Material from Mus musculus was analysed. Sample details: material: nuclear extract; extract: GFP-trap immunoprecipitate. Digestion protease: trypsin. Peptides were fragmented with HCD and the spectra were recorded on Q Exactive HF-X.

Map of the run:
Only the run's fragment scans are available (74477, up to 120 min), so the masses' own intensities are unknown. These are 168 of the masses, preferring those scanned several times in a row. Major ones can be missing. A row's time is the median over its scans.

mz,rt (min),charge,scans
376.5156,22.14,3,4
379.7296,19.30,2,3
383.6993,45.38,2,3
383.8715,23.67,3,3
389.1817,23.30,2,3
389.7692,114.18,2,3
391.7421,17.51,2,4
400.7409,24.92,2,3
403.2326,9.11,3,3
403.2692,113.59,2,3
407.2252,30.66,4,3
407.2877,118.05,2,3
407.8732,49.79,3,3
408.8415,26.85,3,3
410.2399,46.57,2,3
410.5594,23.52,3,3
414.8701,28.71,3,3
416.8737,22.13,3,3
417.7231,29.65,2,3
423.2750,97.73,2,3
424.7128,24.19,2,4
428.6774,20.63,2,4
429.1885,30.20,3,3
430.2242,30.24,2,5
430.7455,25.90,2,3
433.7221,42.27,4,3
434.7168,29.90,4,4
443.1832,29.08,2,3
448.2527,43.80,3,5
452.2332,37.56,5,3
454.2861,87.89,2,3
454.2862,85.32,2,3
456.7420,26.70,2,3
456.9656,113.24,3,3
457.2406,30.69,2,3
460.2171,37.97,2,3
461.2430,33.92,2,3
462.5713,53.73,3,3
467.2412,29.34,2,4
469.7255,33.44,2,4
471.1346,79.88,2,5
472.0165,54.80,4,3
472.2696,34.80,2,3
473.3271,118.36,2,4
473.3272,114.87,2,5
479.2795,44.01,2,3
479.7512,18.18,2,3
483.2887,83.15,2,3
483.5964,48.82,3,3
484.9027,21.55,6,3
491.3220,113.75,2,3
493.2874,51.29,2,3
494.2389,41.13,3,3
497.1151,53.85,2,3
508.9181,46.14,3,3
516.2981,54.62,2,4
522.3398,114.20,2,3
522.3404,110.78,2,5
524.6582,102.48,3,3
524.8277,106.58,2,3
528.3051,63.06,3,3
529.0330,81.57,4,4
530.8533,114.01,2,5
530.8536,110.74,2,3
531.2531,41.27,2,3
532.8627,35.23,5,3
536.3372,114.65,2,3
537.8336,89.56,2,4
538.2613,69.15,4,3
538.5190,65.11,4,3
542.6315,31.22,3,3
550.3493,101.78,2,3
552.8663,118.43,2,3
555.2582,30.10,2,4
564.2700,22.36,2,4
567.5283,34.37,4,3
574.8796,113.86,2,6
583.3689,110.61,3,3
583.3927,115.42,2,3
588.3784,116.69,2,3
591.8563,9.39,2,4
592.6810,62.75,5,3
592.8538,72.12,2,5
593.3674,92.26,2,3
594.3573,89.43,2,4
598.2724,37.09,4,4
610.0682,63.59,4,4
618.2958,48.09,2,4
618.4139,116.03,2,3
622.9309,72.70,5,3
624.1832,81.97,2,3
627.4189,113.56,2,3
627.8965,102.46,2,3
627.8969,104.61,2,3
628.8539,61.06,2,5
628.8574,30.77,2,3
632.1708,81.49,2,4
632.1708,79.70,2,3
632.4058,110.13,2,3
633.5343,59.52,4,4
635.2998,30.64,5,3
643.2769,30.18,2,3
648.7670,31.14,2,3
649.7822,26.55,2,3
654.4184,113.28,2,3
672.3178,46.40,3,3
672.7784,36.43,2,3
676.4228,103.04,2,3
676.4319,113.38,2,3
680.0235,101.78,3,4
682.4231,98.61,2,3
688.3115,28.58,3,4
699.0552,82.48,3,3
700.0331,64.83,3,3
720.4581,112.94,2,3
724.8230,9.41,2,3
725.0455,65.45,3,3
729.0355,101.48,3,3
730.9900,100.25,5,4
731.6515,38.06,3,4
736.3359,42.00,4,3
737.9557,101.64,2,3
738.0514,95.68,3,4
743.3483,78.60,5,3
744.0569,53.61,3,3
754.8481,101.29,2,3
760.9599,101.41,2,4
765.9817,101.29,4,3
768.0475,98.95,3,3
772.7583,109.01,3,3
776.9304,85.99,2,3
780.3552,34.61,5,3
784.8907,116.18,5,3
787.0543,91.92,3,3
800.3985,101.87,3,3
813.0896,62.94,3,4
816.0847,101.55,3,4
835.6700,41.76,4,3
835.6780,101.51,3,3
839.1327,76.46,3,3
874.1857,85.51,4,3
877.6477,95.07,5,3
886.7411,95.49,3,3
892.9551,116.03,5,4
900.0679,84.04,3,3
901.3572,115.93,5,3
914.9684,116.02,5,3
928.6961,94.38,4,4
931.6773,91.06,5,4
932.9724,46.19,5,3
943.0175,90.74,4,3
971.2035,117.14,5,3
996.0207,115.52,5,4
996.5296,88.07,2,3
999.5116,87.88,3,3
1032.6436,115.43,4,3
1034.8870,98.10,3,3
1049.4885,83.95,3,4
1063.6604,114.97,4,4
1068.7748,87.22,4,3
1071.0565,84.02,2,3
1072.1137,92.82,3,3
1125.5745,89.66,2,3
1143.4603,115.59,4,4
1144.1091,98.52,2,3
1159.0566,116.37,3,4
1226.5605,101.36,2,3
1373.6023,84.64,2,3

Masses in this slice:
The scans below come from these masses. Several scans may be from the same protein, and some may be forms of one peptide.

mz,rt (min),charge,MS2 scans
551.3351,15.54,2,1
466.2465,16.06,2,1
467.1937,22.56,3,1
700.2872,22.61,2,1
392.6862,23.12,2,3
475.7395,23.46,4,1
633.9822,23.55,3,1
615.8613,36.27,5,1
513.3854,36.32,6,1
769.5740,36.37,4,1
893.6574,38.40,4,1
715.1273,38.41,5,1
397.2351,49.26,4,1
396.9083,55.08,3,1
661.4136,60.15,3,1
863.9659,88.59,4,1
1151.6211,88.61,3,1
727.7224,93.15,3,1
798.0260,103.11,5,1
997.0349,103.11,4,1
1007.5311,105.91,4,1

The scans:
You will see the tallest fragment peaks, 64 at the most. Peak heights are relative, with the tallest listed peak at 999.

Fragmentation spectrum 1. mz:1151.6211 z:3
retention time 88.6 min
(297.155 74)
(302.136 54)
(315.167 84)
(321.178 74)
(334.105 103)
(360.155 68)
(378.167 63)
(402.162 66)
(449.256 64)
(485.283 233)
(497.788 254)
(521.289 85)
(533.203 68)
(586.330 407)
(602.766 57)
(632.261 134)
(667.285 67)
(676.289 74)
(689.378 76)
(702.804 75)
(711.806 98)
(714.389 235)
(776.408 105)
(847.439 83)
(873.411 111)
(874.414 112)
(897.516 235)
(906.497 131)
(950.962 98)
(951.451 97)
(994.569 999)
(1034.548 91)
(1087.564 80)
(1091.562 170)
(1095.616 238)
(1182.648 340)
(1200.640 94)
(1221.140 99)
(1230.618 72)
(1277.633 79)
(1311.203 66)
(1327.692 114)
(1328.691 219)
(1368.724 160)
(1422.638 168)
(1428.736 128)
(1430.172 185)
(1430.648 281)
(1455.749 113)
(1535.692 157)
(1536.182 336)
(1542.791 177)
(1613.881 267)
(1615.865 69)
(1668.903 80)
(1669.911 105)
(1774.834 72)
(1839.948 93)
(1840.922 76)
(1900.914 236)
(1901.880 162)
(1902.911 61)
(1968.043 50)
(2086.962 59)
Labelled peaks: 360.155 (b3-H2O) | 378.167 (b3) | 449.256 (y9²⁺) | 497.788 (y10²⁺) | 897.516 (y9) | 906.497 (b16²⁺) | 994.569 (y10) | 1034.548 (b19-NH3²⁺) | 1095.616 (y11) | 1182.648 (y12) | 1221.140 (b22-H2O²⁺) | 1368.724 (y13) | 1455.749 (y14) | 1542.791 (y15) | 1613.881 (b14) | 1839.948 (y18)
Plausible peptides:
#1 ETFVLKDSPVRDLLPTVSSWSTPPPSSLAGLR, 0.90
From: Proline/serine-rich coiled-coil protein 1 (Psrc1, Q9D0P7)

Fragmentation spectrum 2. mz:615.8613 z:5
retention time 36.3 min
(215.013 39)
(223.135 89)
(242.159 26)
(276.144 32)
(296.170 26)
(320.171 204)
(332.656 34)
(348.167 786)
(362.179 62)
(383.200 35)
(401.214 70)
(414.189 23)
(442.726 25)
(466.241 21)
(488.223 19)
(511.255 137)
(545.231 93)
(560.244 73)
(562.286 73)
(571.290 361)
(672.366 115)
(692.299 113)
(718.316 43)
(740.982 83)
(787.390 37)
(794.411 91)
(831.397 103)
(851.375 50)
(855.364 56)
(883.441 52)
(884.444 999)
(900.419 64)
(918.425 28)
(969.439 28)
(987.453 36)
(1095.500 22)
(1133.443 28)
Labelled peaks: 223.135 (y3²⁺) | 362.179 (y5²⁺) | 488.223 (y7²⁺) | 545.231 (b5) | 692.299 (b6) | 740.982 (y17³⁺) | 855.364 (b7) | 1133.443 (b9)
Plausible peptides:
#1 GSREDFYYDDRNHDGWSHDYDNRR, 0.90
From: RNA-binding protein 7 (Rbm7, Q9CQT2)

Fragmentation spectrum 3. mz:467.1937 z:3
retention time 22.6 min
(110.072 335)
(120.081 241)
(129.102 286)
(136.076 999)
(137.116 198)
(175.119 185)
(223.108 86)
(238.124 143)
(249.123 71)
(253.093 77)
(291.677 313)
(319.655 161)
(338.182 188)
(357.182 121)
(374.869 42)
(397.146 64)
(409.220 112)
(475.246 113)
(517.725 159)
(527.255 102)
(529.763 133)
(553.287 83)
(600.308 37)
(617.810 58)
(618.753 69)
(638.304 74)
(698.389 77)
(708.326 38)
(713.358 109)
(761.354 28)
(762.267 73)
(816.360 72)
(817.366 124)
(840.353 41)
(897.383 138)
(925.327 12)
Labelled peaks: 110.072 (Imm-H) | 136.076 (Imm-Y) | 175.119 (y1) | 223.108 (a2) | 238.124 (y3²⁺) | 253.093 (DH internal) | 319.655 (y4²⁺) | 338.182 (y2) | 397.146 (SDHG internal) | 475.246 (y3) | 517.725 (y8²⁺) | 618.753 (y10²⁺) | 638.304 (y4) | 762.267 (b7) | 897.383 (y7) | 925.327 (b8)
Plausible peptides:
#1 YSDHGSDYHYR, 0.99
From: RNA-binding protein 7 (Rbm7, Q9CQT2)

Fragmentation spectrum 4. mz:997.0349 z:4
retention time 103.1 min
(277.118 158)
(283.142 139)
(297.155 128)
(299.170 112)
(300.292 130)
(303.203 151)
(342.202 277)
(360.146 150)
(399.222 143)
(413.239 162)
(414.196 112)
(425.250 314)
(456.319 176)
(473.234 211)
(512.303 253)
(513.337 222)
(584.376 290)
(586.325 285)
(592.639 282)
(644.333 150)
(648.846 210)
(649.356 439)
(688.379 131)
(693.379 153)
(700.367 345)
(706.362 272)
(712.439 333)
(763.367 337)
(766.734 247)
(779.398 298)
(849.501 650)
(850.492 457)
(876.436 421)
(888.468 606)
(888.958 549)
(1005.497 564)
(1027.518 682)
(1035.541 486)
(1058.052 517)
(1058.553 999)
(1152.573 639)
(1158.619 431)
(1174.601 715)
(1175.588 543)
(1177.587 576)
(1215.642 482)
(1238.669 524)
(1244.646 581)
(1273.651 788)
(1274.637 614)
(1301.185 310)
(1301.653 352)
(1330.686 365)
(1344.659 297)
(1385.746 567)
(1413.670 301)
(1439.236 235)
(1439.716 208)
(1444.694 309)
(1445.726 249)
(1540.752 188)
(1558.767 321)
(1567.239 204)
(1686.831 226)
Labelled peaks: 414.196 (GNLE internal) | 425.250 (y8²⁺) | 456.319 (y4) | 513.337 (y5) | 584.376 (y6) | 693.379 (y12²⁺) | 712.439 (y7) | 779.398 (b16²⁺) | 849.501 (y8) | 1027.518 (b11) | 1058.553 (b21²⁺) | 1174.601 (b12) | 1238.669 (y11) | 1273.651 (b13) | 1330.686 (b14) | 1385.746 (y12) | 1444.694 (b15) | 1540.752 (b16-NH3) | 1686.831 (b17)
Plausible peptides:
#1 GAAAAEADRTLFVGNLETKVTEELLFELFHQAGPVIK, 0.90
From: RNA-binding protein 7 (Rbm7, Q9CQT2)

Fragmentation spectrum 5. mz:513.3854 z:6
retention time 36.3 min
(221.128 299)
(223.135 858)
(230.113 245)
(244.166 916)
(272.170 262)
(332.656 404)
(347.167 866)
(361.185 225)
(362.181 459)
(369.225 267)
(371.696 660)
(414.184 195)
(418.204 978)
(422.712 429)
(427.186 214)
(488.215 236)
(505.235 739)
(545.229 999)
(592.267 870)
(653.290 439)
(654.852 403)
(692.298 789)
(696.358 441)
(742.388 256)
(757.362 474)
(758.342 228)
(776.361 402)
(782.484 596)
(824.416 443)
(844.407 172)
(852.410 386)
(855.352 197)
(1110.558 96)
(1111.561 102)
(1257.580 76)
Same neutral mass as scan 2, at another charge and at about the same time. Recurring here: that scan's b5, b6, b7, y3²⁺, y5²⁺ and y7²⁺.
Labelled peaks: 223.135 (y3²⁺) | 362.181 (y5²⁺) | 488.215 (y7²⁺) | 545.229 (b5) | 653.290 (y10²⁺) | 692.298 (b6) | 855.352 (b7)
Plausible peptides:
#1 GSREDFYYDDRNHDGWSHDYDNRR, 0.90
From: RNA-binding protein 7 (Rbm7, Q9CQT2)

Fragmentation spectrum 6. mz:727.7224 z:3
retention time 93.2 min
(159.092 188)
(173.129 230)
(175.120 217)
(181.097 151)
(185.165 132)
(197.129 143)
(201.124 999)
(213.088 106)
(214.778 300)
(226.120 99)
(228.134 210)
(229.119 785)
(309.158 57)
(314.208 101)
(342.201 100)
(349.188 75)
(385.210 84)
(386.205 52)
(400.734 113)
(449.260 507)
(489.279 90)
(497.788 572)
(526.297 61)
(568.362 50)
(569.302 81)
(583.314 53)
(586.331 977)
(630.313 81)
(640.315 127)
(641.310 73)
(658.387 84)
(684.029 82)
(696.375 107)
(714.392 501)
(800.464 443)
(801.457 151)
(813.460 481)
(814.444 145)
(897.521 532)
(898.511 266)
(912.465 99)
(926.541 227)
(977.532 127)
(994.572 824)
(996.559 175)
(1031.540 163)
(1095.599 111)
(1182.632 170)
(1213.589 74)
Relative to scan 1, the neutral mass is about 1271.70 Da lighter. The peaks in common include that scan's y9, y9²⁺, y10, y10²⁺, y11 and y12.
Labelled peaks: 159.092 (Imm-W) | 175.120 (y1) | 201.124 (a2) | 229.119 (b2) | 314.208 (a3) | 342.201 (b3) | 385.210 (PTVS internal) | 400.734 (y8²⁺) | 449.260 (y9²⁺) | 489.279 (y10-NH3²⁺) | 497.788 (y10²⁺) | 583.314 (y12-NH3²⁺) | 800.464 (y8) | 897.521 (y9) | 977.532 (y10-NH3) | 994.572 (y10) | 1095.599 (y11) | 1182.632 (y12)
Plausible peptides:
#1 DLLPTVSSWSTPPPSSLAGLR, 0.90
From: Proline/serine-rich coiled-coil protein 1 (Psrc1, Q9D0P7)

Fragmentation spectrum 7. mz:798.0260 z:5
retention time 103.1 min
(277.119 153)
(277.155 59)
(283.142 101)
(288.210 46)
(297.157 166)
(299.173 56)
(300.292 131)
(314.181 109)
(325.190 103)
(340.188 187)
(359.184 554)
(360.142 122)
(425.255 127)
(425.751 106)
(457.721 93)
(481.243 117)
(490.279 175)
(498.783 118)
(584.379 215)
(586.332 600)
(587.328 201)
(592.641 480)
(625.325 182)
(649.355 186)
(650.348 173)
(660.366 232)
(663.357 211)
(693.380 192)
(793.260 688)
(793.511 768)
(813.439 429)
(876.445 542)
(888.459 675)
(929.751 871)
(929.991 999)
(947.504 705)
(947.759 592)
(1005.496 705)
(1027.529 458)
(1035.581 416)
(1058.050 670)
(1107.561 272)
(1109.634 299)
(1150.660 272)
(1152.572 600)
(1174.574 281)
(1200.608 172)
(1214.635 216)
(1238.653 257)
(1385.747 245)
Labelled peaks: 425.255 (y8²⁺) | 457.721 (b10²⁺) | 490.279 (y9-NH3²⁺) | 498.783 (y9²⁺) | 584.379 (y6) | 693.380 (y12²⁺) | 1027.529 (b11) | 1035.581 (y18²⁺) | 1109.634 (y10) | 1174.574 (b12) | 1385.747 (y12)
Plausible peptides:
#1 GAAAAEADRTLFVGNLETKVTEELLFELFHQAGPVIK picked at isotope +1, 0.65
#2 GAAAAEADRTLFVGN[+0.9840]LETKVTEELLFELFHQAGPVIK, 0.25
The extra dalton could be deamidation or an isotope peak.
From: RNA-binding protein 7 (Rbm7, Q9CQT2)

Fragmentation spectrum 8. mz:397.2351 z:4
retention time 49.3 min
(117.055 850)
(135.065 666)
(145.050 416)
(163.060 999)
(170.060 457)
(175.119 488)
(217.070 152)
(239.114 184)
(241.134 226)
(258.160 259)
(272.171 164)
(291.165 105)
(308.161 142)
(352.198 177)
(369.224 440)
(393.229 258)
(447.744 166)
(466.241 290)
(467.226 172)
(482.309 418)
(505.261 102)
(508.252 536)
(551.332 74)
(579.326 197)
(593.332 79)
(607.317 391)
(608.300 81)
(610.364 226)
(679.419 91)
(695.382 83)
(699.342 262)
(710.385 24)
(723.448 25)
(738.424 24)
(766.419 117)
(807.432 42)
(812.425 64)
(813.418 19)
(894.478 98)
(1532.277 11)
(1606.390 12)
Labelled peaks: 175.119 (y1) | 272.171 (y2) | 352.198 (y3-NH3) | 369.224 (y3) | 447.744 (b9²⁺) | 482.309 (y4) | 695.382 (b7) | 738.424 (a8) | 766.419 (b8) | 894.478 (b9)
Plausible peptides:
#1 SPGRSPLAQPILPPR, 0.99
From: Proline/serine-rich coiled-coil protein 1 (Psrc1, Q9D0P7)

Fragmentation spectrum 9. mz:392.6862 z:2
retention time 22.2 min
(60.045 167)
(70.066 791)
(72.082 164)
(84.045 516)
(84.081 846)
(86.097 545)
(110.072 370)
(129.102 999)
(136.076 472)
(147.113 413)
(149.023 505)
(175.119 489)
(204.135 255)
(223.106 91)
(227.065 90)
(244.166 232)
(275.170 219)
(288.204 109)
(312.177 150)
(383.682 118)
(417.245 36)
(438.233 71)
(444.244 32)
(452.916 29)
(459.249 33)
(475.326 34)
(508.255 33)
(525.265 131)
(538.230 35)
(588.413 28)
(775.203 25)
Labelled peaks: 60.045 (Imm-S) | 84.045 (Imm-Q-NH3) | 84.081 (Imm-K-NH3) | 129.102 (y1-H2O) | 136.076 (Imm-Y) | 147.113 (y1) | 204.135 (y2) | 275.170 (y3) | 383.682 (prec-H2O²⁺) | 438.233 (y4) | 525.265 (y5)
Plausible peptides:
#1 QMSYAGK, 0.99
From: RNA-binding protein 7 (Rbm7, Q9CQT2)

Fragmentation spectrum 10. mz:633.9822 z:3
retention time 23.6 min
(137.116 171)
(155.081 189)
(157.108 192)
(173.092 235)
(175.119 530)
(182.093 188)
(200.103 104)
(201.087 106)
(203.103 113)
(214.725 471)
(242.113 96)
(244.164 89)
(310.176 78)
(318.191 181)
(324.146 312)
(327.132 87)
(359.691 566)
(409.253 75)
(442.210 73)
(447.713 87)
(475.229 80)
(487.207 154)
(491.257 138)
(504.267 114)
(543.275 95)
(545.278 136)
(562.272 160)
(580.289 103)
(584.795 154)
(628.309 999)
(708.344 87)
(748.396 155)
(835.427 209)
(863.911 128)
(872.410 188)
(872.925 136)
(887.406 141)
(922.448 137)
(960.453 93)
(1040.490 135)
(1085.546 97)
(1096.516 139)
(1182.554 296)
Labelled peaks: 157.108 (y1-H2O) | 175.119 (y1) | 359.691 (y5²⁺) | 442.210 (b7²⁺) | 562.272 (y4) | 628.309 (prec-NH3³⁺) | 863.911 (y14-NH3²⁺) | 872.410 (y14²⁺) | 887.406 (y7-NH3) | 1182.554 (b10)
Plausible peptides:
#1 RQNSHPYLADRHYSR, 0.90
From: RNA-binding protein 7 (Rbm7, Q9CQT2)

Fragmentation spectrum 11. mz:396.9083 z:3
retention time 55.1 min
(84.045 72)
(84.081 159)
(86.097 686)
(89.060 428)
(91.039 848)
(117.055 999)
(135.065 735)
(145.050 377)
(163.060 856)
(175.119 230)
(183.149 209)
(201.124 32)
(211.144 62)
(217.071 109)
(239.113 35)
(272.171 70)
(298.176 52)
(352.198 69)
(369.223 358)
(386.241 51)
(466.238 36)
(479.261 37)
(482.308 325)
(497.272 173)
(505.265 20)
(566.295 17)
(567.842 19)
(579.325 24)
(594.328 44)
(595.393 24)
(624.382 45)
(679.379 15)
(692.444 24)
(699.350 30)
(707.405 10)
Against scan 8, this peptide measures about 397.21 Da lighter. The peaks in common include that scan's y1, y2, y3 and y4. Moved by the same mass: that scan's b7 to 298.176 (b3 here), b9 to 497.272 (b5 here).
Labelled peaks: 84.045 (Imm-Q-NH3) | 86.097 (Imm-L/I) | 175.119 (y1) | 272.171 (y2) | 298.176 (b3) | 352.198 (y3-NH3) | 369.223 (y3) | 479.261 (b5-H2O) | 482.308 (y4) | 497.272 (b5) | 594.328 (b6) | 595.393 (y5) | 692.444 (y6) | 707.405 (b7)
Plausible peptides:
#1 SPLAQPILPPR, 0.99
From: Proline/serine-rich coiled-coil protein 1 (Psrc1, Q9D0P7)

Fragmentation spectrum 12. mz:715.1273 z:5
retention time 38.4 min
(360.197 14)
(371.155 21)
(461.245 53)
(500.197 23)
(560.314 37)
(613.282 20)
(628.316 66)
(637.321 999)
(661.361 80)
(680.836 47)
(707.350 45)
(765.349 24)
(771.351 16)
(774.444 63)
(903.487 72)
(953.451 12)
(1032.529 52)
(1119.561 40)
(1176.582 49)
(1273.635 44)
Labelled peaks: 765.349 (y6) | 953.451 (y8)
Plausible peptides:
#1 SGSSHASQDASVSYPQHHVGNLSPTSTSPNSYER, 0.60
From: RNA-binding protein 7 (Rbm7, Q9CQT2), if the peptide is right

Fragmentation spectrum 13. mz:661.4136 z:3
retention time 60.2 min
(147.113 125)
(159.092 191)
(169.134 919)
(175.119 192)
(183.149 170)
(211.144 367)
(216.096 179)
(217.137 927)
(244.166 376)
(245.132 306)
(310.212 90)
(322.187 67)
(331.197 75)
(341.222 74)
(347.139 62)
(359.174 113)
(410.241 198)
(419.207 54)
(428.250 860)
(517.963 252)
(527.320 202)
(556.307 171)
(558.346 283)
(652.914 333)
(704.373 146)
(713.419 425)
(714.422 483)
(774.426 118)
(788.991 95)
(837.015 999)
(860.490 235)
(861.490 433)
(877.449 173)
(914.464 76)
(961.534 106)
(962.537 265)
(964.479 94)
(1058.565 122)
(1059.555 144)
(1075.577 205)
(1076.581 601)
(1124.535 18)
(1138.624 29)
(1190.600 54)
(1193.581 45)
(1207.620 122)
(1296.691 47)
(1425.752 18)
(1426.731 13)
Labelled peaks: 175.119 (y1) | 183.149 (a2) | 211.144 (b2) | 310.212 (b3) | 558.346 (y16³⁺) | 652.914 (y12²⁺) | 837.015 (y16²⁺)
Plausible peptides:
#1 LPVPSAIPKPATRVPLIGR, 0.60
From: Proline/serine-rich coiled-coil protein 1 (Psrc1, Q9D0P7), if the peptide is right
Probable second peptide in the scan: IMNTFSVVPSPK, charge 2, m/z 660.35; its peaks: 147.113 (y1) | 244.166 (y2) | 245.132 (b2) | 331.197 (y3) | 359.174 (b3) | 428.250 (y4) | 527.320 (y5) | 713.419 (y7) | 860.490 (y8) | 961.534 (y9) | 1075.577 (y10)

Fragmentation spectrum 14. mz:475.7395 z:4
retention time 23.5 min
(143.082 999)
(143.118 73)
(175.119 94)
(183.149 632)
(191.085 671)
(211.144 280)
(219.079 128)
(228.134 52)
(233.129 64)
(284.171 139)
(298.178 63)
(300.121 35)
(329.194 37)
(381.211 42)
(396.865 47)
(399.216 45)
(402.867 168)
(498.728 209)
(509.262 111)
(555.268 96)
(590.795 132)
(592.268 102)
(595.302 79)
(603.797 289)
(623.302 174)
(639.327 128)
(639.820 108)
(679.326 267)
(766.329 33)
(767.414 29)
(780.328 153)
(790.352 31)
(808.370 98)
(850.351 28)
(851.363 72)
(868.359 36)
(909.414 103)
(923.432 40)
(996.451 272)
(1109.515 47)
Labelled peaks: 175.119 (y1) | 399.216 (b3) | 509.262 (y8²⁺) | 590.795 (y9²⁺) | 623.302 (b5) | 639.327 (y10²⁺)
Plausible peptides:
#1 RQNSHPYLADRHYSR, 0.90
From: RNA-binding protein 7 (Rbm7, Q9CQT2)

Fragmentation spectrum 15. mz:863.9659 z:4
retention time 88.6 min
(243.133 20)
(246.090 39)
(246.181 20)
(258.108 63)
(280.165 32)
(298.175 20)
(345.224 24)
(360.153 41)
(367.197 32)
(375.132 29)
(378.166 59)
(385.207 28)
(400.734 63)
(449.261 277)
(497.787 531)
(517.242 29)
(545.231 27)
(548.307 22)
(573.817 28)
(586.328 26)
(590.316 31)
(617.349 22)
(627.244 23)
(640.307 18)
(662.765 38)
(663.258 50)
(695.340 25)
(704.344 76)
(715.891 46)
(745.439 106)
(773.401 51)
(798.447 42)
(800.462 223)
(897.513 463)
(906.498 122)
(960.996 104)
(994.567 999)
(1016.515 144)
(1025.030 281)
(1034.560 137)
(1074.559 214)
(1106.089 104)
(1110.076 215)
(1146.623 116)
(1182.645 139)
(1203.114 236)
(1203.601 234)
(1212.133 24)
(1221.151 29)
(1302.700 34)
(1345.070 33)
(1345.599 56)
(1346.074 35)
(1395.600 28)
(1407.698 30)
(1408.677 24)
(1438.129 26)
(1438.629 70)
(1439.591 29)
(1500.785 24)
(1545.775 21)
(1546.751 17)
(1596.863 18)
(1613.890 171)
Same neutral mass as scan 1, in a different charge state and at about the same time. Shared peaks include that scan's b3, b14, b16²⁺, y9, y9²⁺, y10, y10²⁺ and y12.
Labelled peaks: 280.165 (PTV-H2O internal) | 298.175 (PTV internal) | 345.224 (y3) | 360.153 (b3-H2O) | 378.166 (b3) | 385.207 (PTVS internal) | 400.734 (y8²⁺) | 449.261 (y9²⁺) | 497.787 (y10²⁺) | 548.307 (y11²⁺) | 590.316 (b5) | 798.447 (b14-H2O²⁺) | 800.462 (y8) | 897.513 (y9) | 906.498 (b16²⁺) | 994.567 (y10) | 1034.560 (b19-NH3²⁺) | 1182.645 (y12) | 1596.863 (b14-NH3) | 1613.890 (b14)
Plausible peptides:
#1 ETFVLKDSPVRDLLPTVSSWSTPPPSSLAGLR, 0.90
From: Proline/serine-rich coiled-coil protein 1 (Psrc1, Q9D0P7)

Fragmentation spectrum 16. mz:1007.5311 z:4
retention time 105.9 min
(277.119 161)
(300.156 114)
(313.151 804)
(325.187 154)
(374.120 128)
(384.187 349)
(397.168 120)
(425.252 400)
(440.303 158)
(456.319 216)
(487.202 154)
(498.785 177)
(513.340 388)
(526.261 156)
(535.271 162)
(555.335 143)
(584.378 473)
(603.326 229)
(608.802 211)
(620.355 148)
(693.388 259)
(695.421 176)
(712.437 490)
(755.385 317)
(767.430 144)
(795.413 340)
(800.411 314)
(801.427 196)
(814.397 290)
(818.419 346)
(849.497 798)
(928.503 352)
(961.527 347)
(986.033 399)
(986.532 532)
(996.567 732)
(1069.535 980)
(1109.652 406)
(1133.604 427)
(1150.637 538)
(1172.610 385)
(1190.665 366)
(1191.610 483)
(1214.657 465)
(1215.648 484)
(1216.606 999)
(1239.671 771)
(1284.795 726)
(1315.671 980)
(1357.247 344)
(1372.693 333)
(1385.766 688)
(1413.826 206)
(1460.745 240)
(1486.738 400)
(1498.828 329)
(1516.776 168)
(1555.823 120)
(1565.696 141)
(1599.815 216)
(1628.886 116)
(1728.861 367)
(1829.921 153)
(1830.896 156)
Against scan 4, this peptide measures about 41.98 Da heavier. The peaks in common include that scan's y4, y5, y6, y7, y8, y8²⁺, y12 and y12²⁺. Shifted by that mass: that scan's b12 to 1216.606, b14 to 1372.693.
Labelled peaks: 277.119 (FE internal) | 313.151 (b4) | 325.187 (AGPV internal) | 384.187 (b5) | 425.252 (y8²⁺) | 456.319 (y4) | 498.785 (y9²⁺) | 513.340 (y5) | 526.261 (b11-H2O²⁺) | 535.271 (b11²⁺) | 555.335 (y10²⁺) | 584.378 (y6) | 608.802 (b12²⁺) | 693.388 (y12²⁺) | 695.421 (y7-NH3) | 712.437 (y7) | 800.411 (b16²⁺) | 849.497 (y8) | 986.033 (y17²⁺) | 986.532 (y17²⁺ M+1) | 996.567 (y9) | 1069.535 (b11) | 1109.652 (y10) | 1214.657 (y21²⁺) | 1216.606 (b12) | 1315.671 (b13) | 1372.693 (b14) | 1385.766 (y12) | 1486.738 (b15) | 1498.828 (y13) | 1599.815 (b16) | 1728.861 (b17) | 1829.921 (b18)
Plausible peptides:
#1 [+42.0106]-GAAAAEADRTLFVGNLETKVTEELLFELFHQAGPVIK, 0.99
From: RNA-binding protein 7 (Rbm7, Q9CQT2)

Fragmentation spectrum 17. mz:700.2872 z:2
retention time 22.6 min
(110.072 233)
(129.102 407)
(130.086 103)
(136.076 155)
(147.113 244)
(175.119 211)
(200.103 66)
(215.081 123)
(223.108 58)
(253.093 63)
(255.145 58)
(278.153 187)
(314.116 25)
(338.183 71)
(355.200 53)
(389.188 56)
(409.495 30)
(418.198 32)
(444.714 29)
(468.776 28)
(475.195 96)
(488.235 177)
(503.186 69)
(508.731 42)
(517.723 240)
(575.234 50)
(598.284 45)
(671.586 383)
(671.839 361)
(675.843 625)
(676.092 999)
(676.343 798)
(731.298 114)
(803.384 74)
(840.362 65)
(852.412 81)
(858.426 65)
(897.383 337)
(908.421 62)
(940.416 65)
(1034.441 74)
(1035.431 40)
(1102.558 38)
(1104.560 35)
Same neutral mass as scan 3, at another charge and at about the same time. Recurring here: that scan's y1, y2, y7 and y8²⁺.
Labelled peaks: 110.072 (Imm-H) | 136.076 (Imm-Y) | 175.119 (y1) | 223.108 (a2) | 338.183 (y2) | 475.195 (a4) | 503.186 (b4) | 517.723 (y8²⁺) | 575.234 (y9²⁺) | 840.362 (y6) | 897.383 (y7) | 1034.441 (y8)
Plausible peptides:
#1 YSDHGSDYHYR, 0.99
From: RNA-binding protein 7 (Rbm7, Q9CQT2)

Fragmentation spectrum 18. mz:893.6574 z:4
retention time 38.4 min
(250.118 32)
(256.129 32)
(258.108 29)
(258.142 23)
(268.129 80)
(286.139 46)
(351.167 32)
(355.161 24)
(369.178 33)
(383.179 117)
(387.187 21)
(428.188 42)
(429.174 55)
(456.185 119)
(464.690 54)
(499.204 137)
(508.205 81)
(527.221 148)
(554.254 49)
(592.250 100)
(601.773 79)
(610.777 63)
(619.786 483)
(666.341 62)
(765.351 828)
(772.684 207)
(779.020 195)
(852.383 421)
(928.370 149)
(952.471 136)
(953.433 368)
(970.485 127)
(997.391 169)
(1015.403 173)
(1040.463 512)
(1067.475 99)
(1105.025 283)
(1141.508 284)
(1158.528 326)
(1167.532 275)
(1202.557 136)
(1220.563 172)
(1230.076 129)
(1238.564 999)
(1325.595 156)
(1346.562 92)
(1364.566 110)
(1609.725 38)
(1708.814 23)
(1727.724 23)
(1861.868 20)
Labelled peaks: 258.142 (ASV internal) | 268.129 (SPT-H2O internal) | 286.139 (SPT internal) | 383.179 (y6²⁺) | 387.187 (PTST internal) | 428.188 (a5) | 429.174 (b9²⁺) | 456.185 (b5) | 464.690 (b10²⁺) | 499.204 (b11-H2O²⁺) | 508.205 (b11²⁺) | 527.221 (b6) | 554.254 (y4) | 592.250 (b13-H2O²⁺) | 610.777 (y11-H2O²⁺) | 619.786 (y11²⁺) | 765.351 (y6) | 852.383 (y7) | 928.370 (b10) | 953.433 (y8) | 997.391 (b11-H2O) | 1015.403 (b11) | 1040.463 (y9) | 1067.475 (b21²⁺) | 1141.508 (y10) | 1158.528 (b23-H2O²⁺) | 1167.532 (b23²⁺) | 1220.563 (y11-H2O) | 1238.564 (y11) | 1325.595 (y12) | 1346.562 (b14-H2O) | 1364.566 (b14) | 1609.725 (y15) | 1708.814 (y16)
Plausible peptides:
#1 SGSSHASQDASVSYPQHHVGNLSPTSTSPNSYER, 0.99
From: RNA-binding protein 7 (Rbm7, Q9CQT2)

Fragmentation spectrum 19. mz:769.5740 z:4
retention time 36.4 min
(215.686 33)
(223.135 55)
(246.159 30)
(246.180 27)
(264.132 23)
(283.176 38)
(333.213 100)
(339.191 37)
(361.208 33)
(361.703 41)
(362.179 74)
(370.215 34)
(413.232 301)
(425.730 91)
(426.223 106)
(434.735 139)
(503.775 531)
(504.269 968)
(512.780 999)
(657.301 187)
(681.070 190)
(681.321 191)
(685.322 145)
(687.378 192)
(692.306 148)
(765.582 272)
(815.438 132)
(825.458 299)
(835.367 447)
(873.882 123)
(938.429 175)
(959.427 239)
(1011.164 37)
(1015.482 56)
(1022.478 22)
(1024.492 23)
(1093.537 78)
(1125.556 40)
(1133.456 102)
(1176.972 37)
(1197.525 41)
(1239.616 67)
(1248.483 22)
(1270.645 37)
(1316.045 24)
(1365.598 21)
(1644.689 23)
Same neutral mass as scan 5, in a different charge state and at about the same time. Shared peaks include that scan's b6, y3²⁺ and y5²⁺.
Labelled peaks: 223.135 (y3²⁺) | 362.179 (y5²⁺) | 692.306 (b6) | 1133.456 (b9) | 1176.972 (b19²⁺) | 1248.483 (b10)
Plausible peptides:
#1 GSREDFYYDDRNHDGWSHDYDNRR, 0.60
From: RNA-binding protein 7 (Rbm7, Q9CQT2), if the peptide is right

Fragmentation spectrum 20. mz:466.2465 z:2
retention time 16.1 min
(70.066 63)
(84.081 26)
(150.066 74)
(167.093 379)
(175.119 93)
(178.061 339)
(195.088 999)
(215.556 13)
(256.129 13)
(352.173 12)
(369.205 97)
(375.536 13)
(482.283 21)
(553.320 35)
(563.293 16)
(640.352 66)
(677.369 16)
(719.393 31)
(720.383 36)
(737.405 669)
Labelled peaks: 70.066 (Imm-P) | 167.093 (a2) | 175.119 (y1) | 195.088 (b2) | 256.129 (PSA internal) | 352.173 (y3-NH3) | 482.283 (y4) | 553.320 (y5) | 563.293 (b6) | 640.352 (y6) | 719.393 (y7-H2O) | 720.383 (y7-NH3) | 737.405 (y7)
Plausible peptides:
#1 GHPSAIGHR, 0.99
From: Proline/serine-rich coiled-coil protein 1 (Psrc1, Q9D0P7)

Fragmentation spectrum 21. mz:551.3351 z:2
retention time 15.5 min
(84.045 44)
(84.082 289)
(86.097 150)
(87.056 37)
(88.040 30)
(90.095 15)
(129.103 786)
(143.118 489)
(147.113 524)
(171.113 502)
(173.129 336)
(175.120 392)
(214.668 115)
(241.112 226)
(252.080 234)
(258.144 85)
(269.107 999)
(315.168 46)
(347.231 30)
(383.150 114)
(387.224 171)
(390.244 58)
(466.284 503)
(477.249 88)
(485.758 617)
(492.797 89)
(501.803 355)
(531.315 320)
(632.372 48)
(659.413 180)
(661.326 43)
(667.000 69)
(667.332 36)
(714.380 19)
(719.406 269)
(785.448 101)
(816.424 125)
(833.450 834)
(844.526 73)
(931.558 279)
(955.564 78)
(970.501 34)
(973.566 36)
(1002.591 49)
Labelled peaks: 84.082 (Imm-K-NH3) | 86.097 (Imm-L/I) | 129.103 (y1-H2O) | 143.118 (a2) | 147.113 (y1) | 171.113 (b2) | 258.144 (b3) | 315.168 (b4) | 347.231 (y3) | 466.284 (y9²⁺) | 492.797 (y10-H2O²⁺) | 501.803 (y10²⁺) | 531.315 (y5) | 659.413 (y6) | 844.526 (y8) | 931.558 (y9) | 955.564 (b10) | 1002.591 (y10)
Plausible peptides:
#1 VASGKKPSSIK, 0.99
From: Proline/serine-rich coiled-coil protein 1 (Psrc1, Q9D0P7)
Probable second peptide in the scan: MHNSEISKR, charge 2, m/z 551.28; its peaks: 175.120 (y1) | 269.107 (b2) | 383.150 (b3) | 632.372 (y5) | 719.406 (y6) | 833.450 (y7)

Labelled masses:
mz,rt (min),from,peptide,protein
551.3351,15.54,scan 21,VASGKKPSSIK,Psrc1
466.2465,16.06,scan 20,GHPSAIGHR,Psrc1
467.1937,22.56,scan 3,YSDHGSDYHYR,Rbm7
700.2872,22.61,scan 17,YSDHGSDYHYR,Rbm7
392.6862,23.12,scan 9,QMSYAGK,Rbm7
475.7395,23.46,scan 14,RQNSHPYLADRHYSR,Rbm7
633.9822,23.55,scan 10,RQNSHPYLADRHYSR,Rbm7
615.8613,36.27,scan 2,GSREDFYYDDRNHDGWSHDYDNRR,Rbm7
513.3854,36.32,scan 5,GSREDFYYDDRNHDGWSHDYDNRR,Rbm7
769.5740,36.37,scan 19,GSREDFYYDDRNHDGWSHDYDNRR (uncertain),"Rbm7, if the peptide is right"
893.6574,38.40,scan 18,SGSSHASQDASVSYPQHHVGNLSPTSTSPNSYER,Rbm7
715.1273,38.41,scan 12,SGSSHASQDASVSYPQHHVGNLSPTSTSPNSYER (uncertain),"Rbm7, if the peptide is right"
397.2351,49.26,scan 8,SPGRSPLAQPILPPR,Psrc1
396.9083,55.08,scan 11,SPLAQPILPPR,Psrc1
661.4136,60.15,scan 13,LPVPSAIPKPATRVPLIGR (uncertain),"Psrc1, if the peptide is right"
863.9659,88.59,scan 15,ETFVLKDSPVRDLLPTVSSWSTPPPSSLAGLR,Psrc1
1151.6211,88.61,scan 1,ETFVLKDSPVRDLLPTVSSWSTPPPSSLAGLR,Psrc1
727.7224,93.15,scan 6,DLLPTVSSWSTPPPSSLAGLR,Psrc1
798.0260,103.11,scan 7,GAAAAEADRTLFVGNLETKVTEELLFELFHQAGPVIK picked at isotope +1 (uncertain),Rbm7
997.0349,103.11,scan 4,GAAAAEADRTLFVGNLETKVTEELLFELFHQAGPVIK,Rbm7
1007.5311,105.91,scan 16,[+42.0106]-GAAAAEADRTLFVGNLETKVTEELLFELFHQAGPVIK,Rbm7

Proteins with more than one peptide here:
- Scans 1, 6, 8, 11, 15, 20 and 21: 6 peptides of Proline/serine-rich coiled-coil protein 1 (Psrc1, Q9D0P7). These scans cover residues 117-148, 161-171, 185-199 and 281-289 of its 329 residues. Scan 13 may belong here too.
- Scans 2, 3, 4, 5, 7, 9, 10, 14, 16, 17 and 18: 6 peptides of RNA-binding protein 7 (Rbm7, Q9CQT2). These scans cover residues 2-38, 86-119, 153-159, 200-214 and 218-252 of its 265 residues. Scans 12 and 19 may belong here too.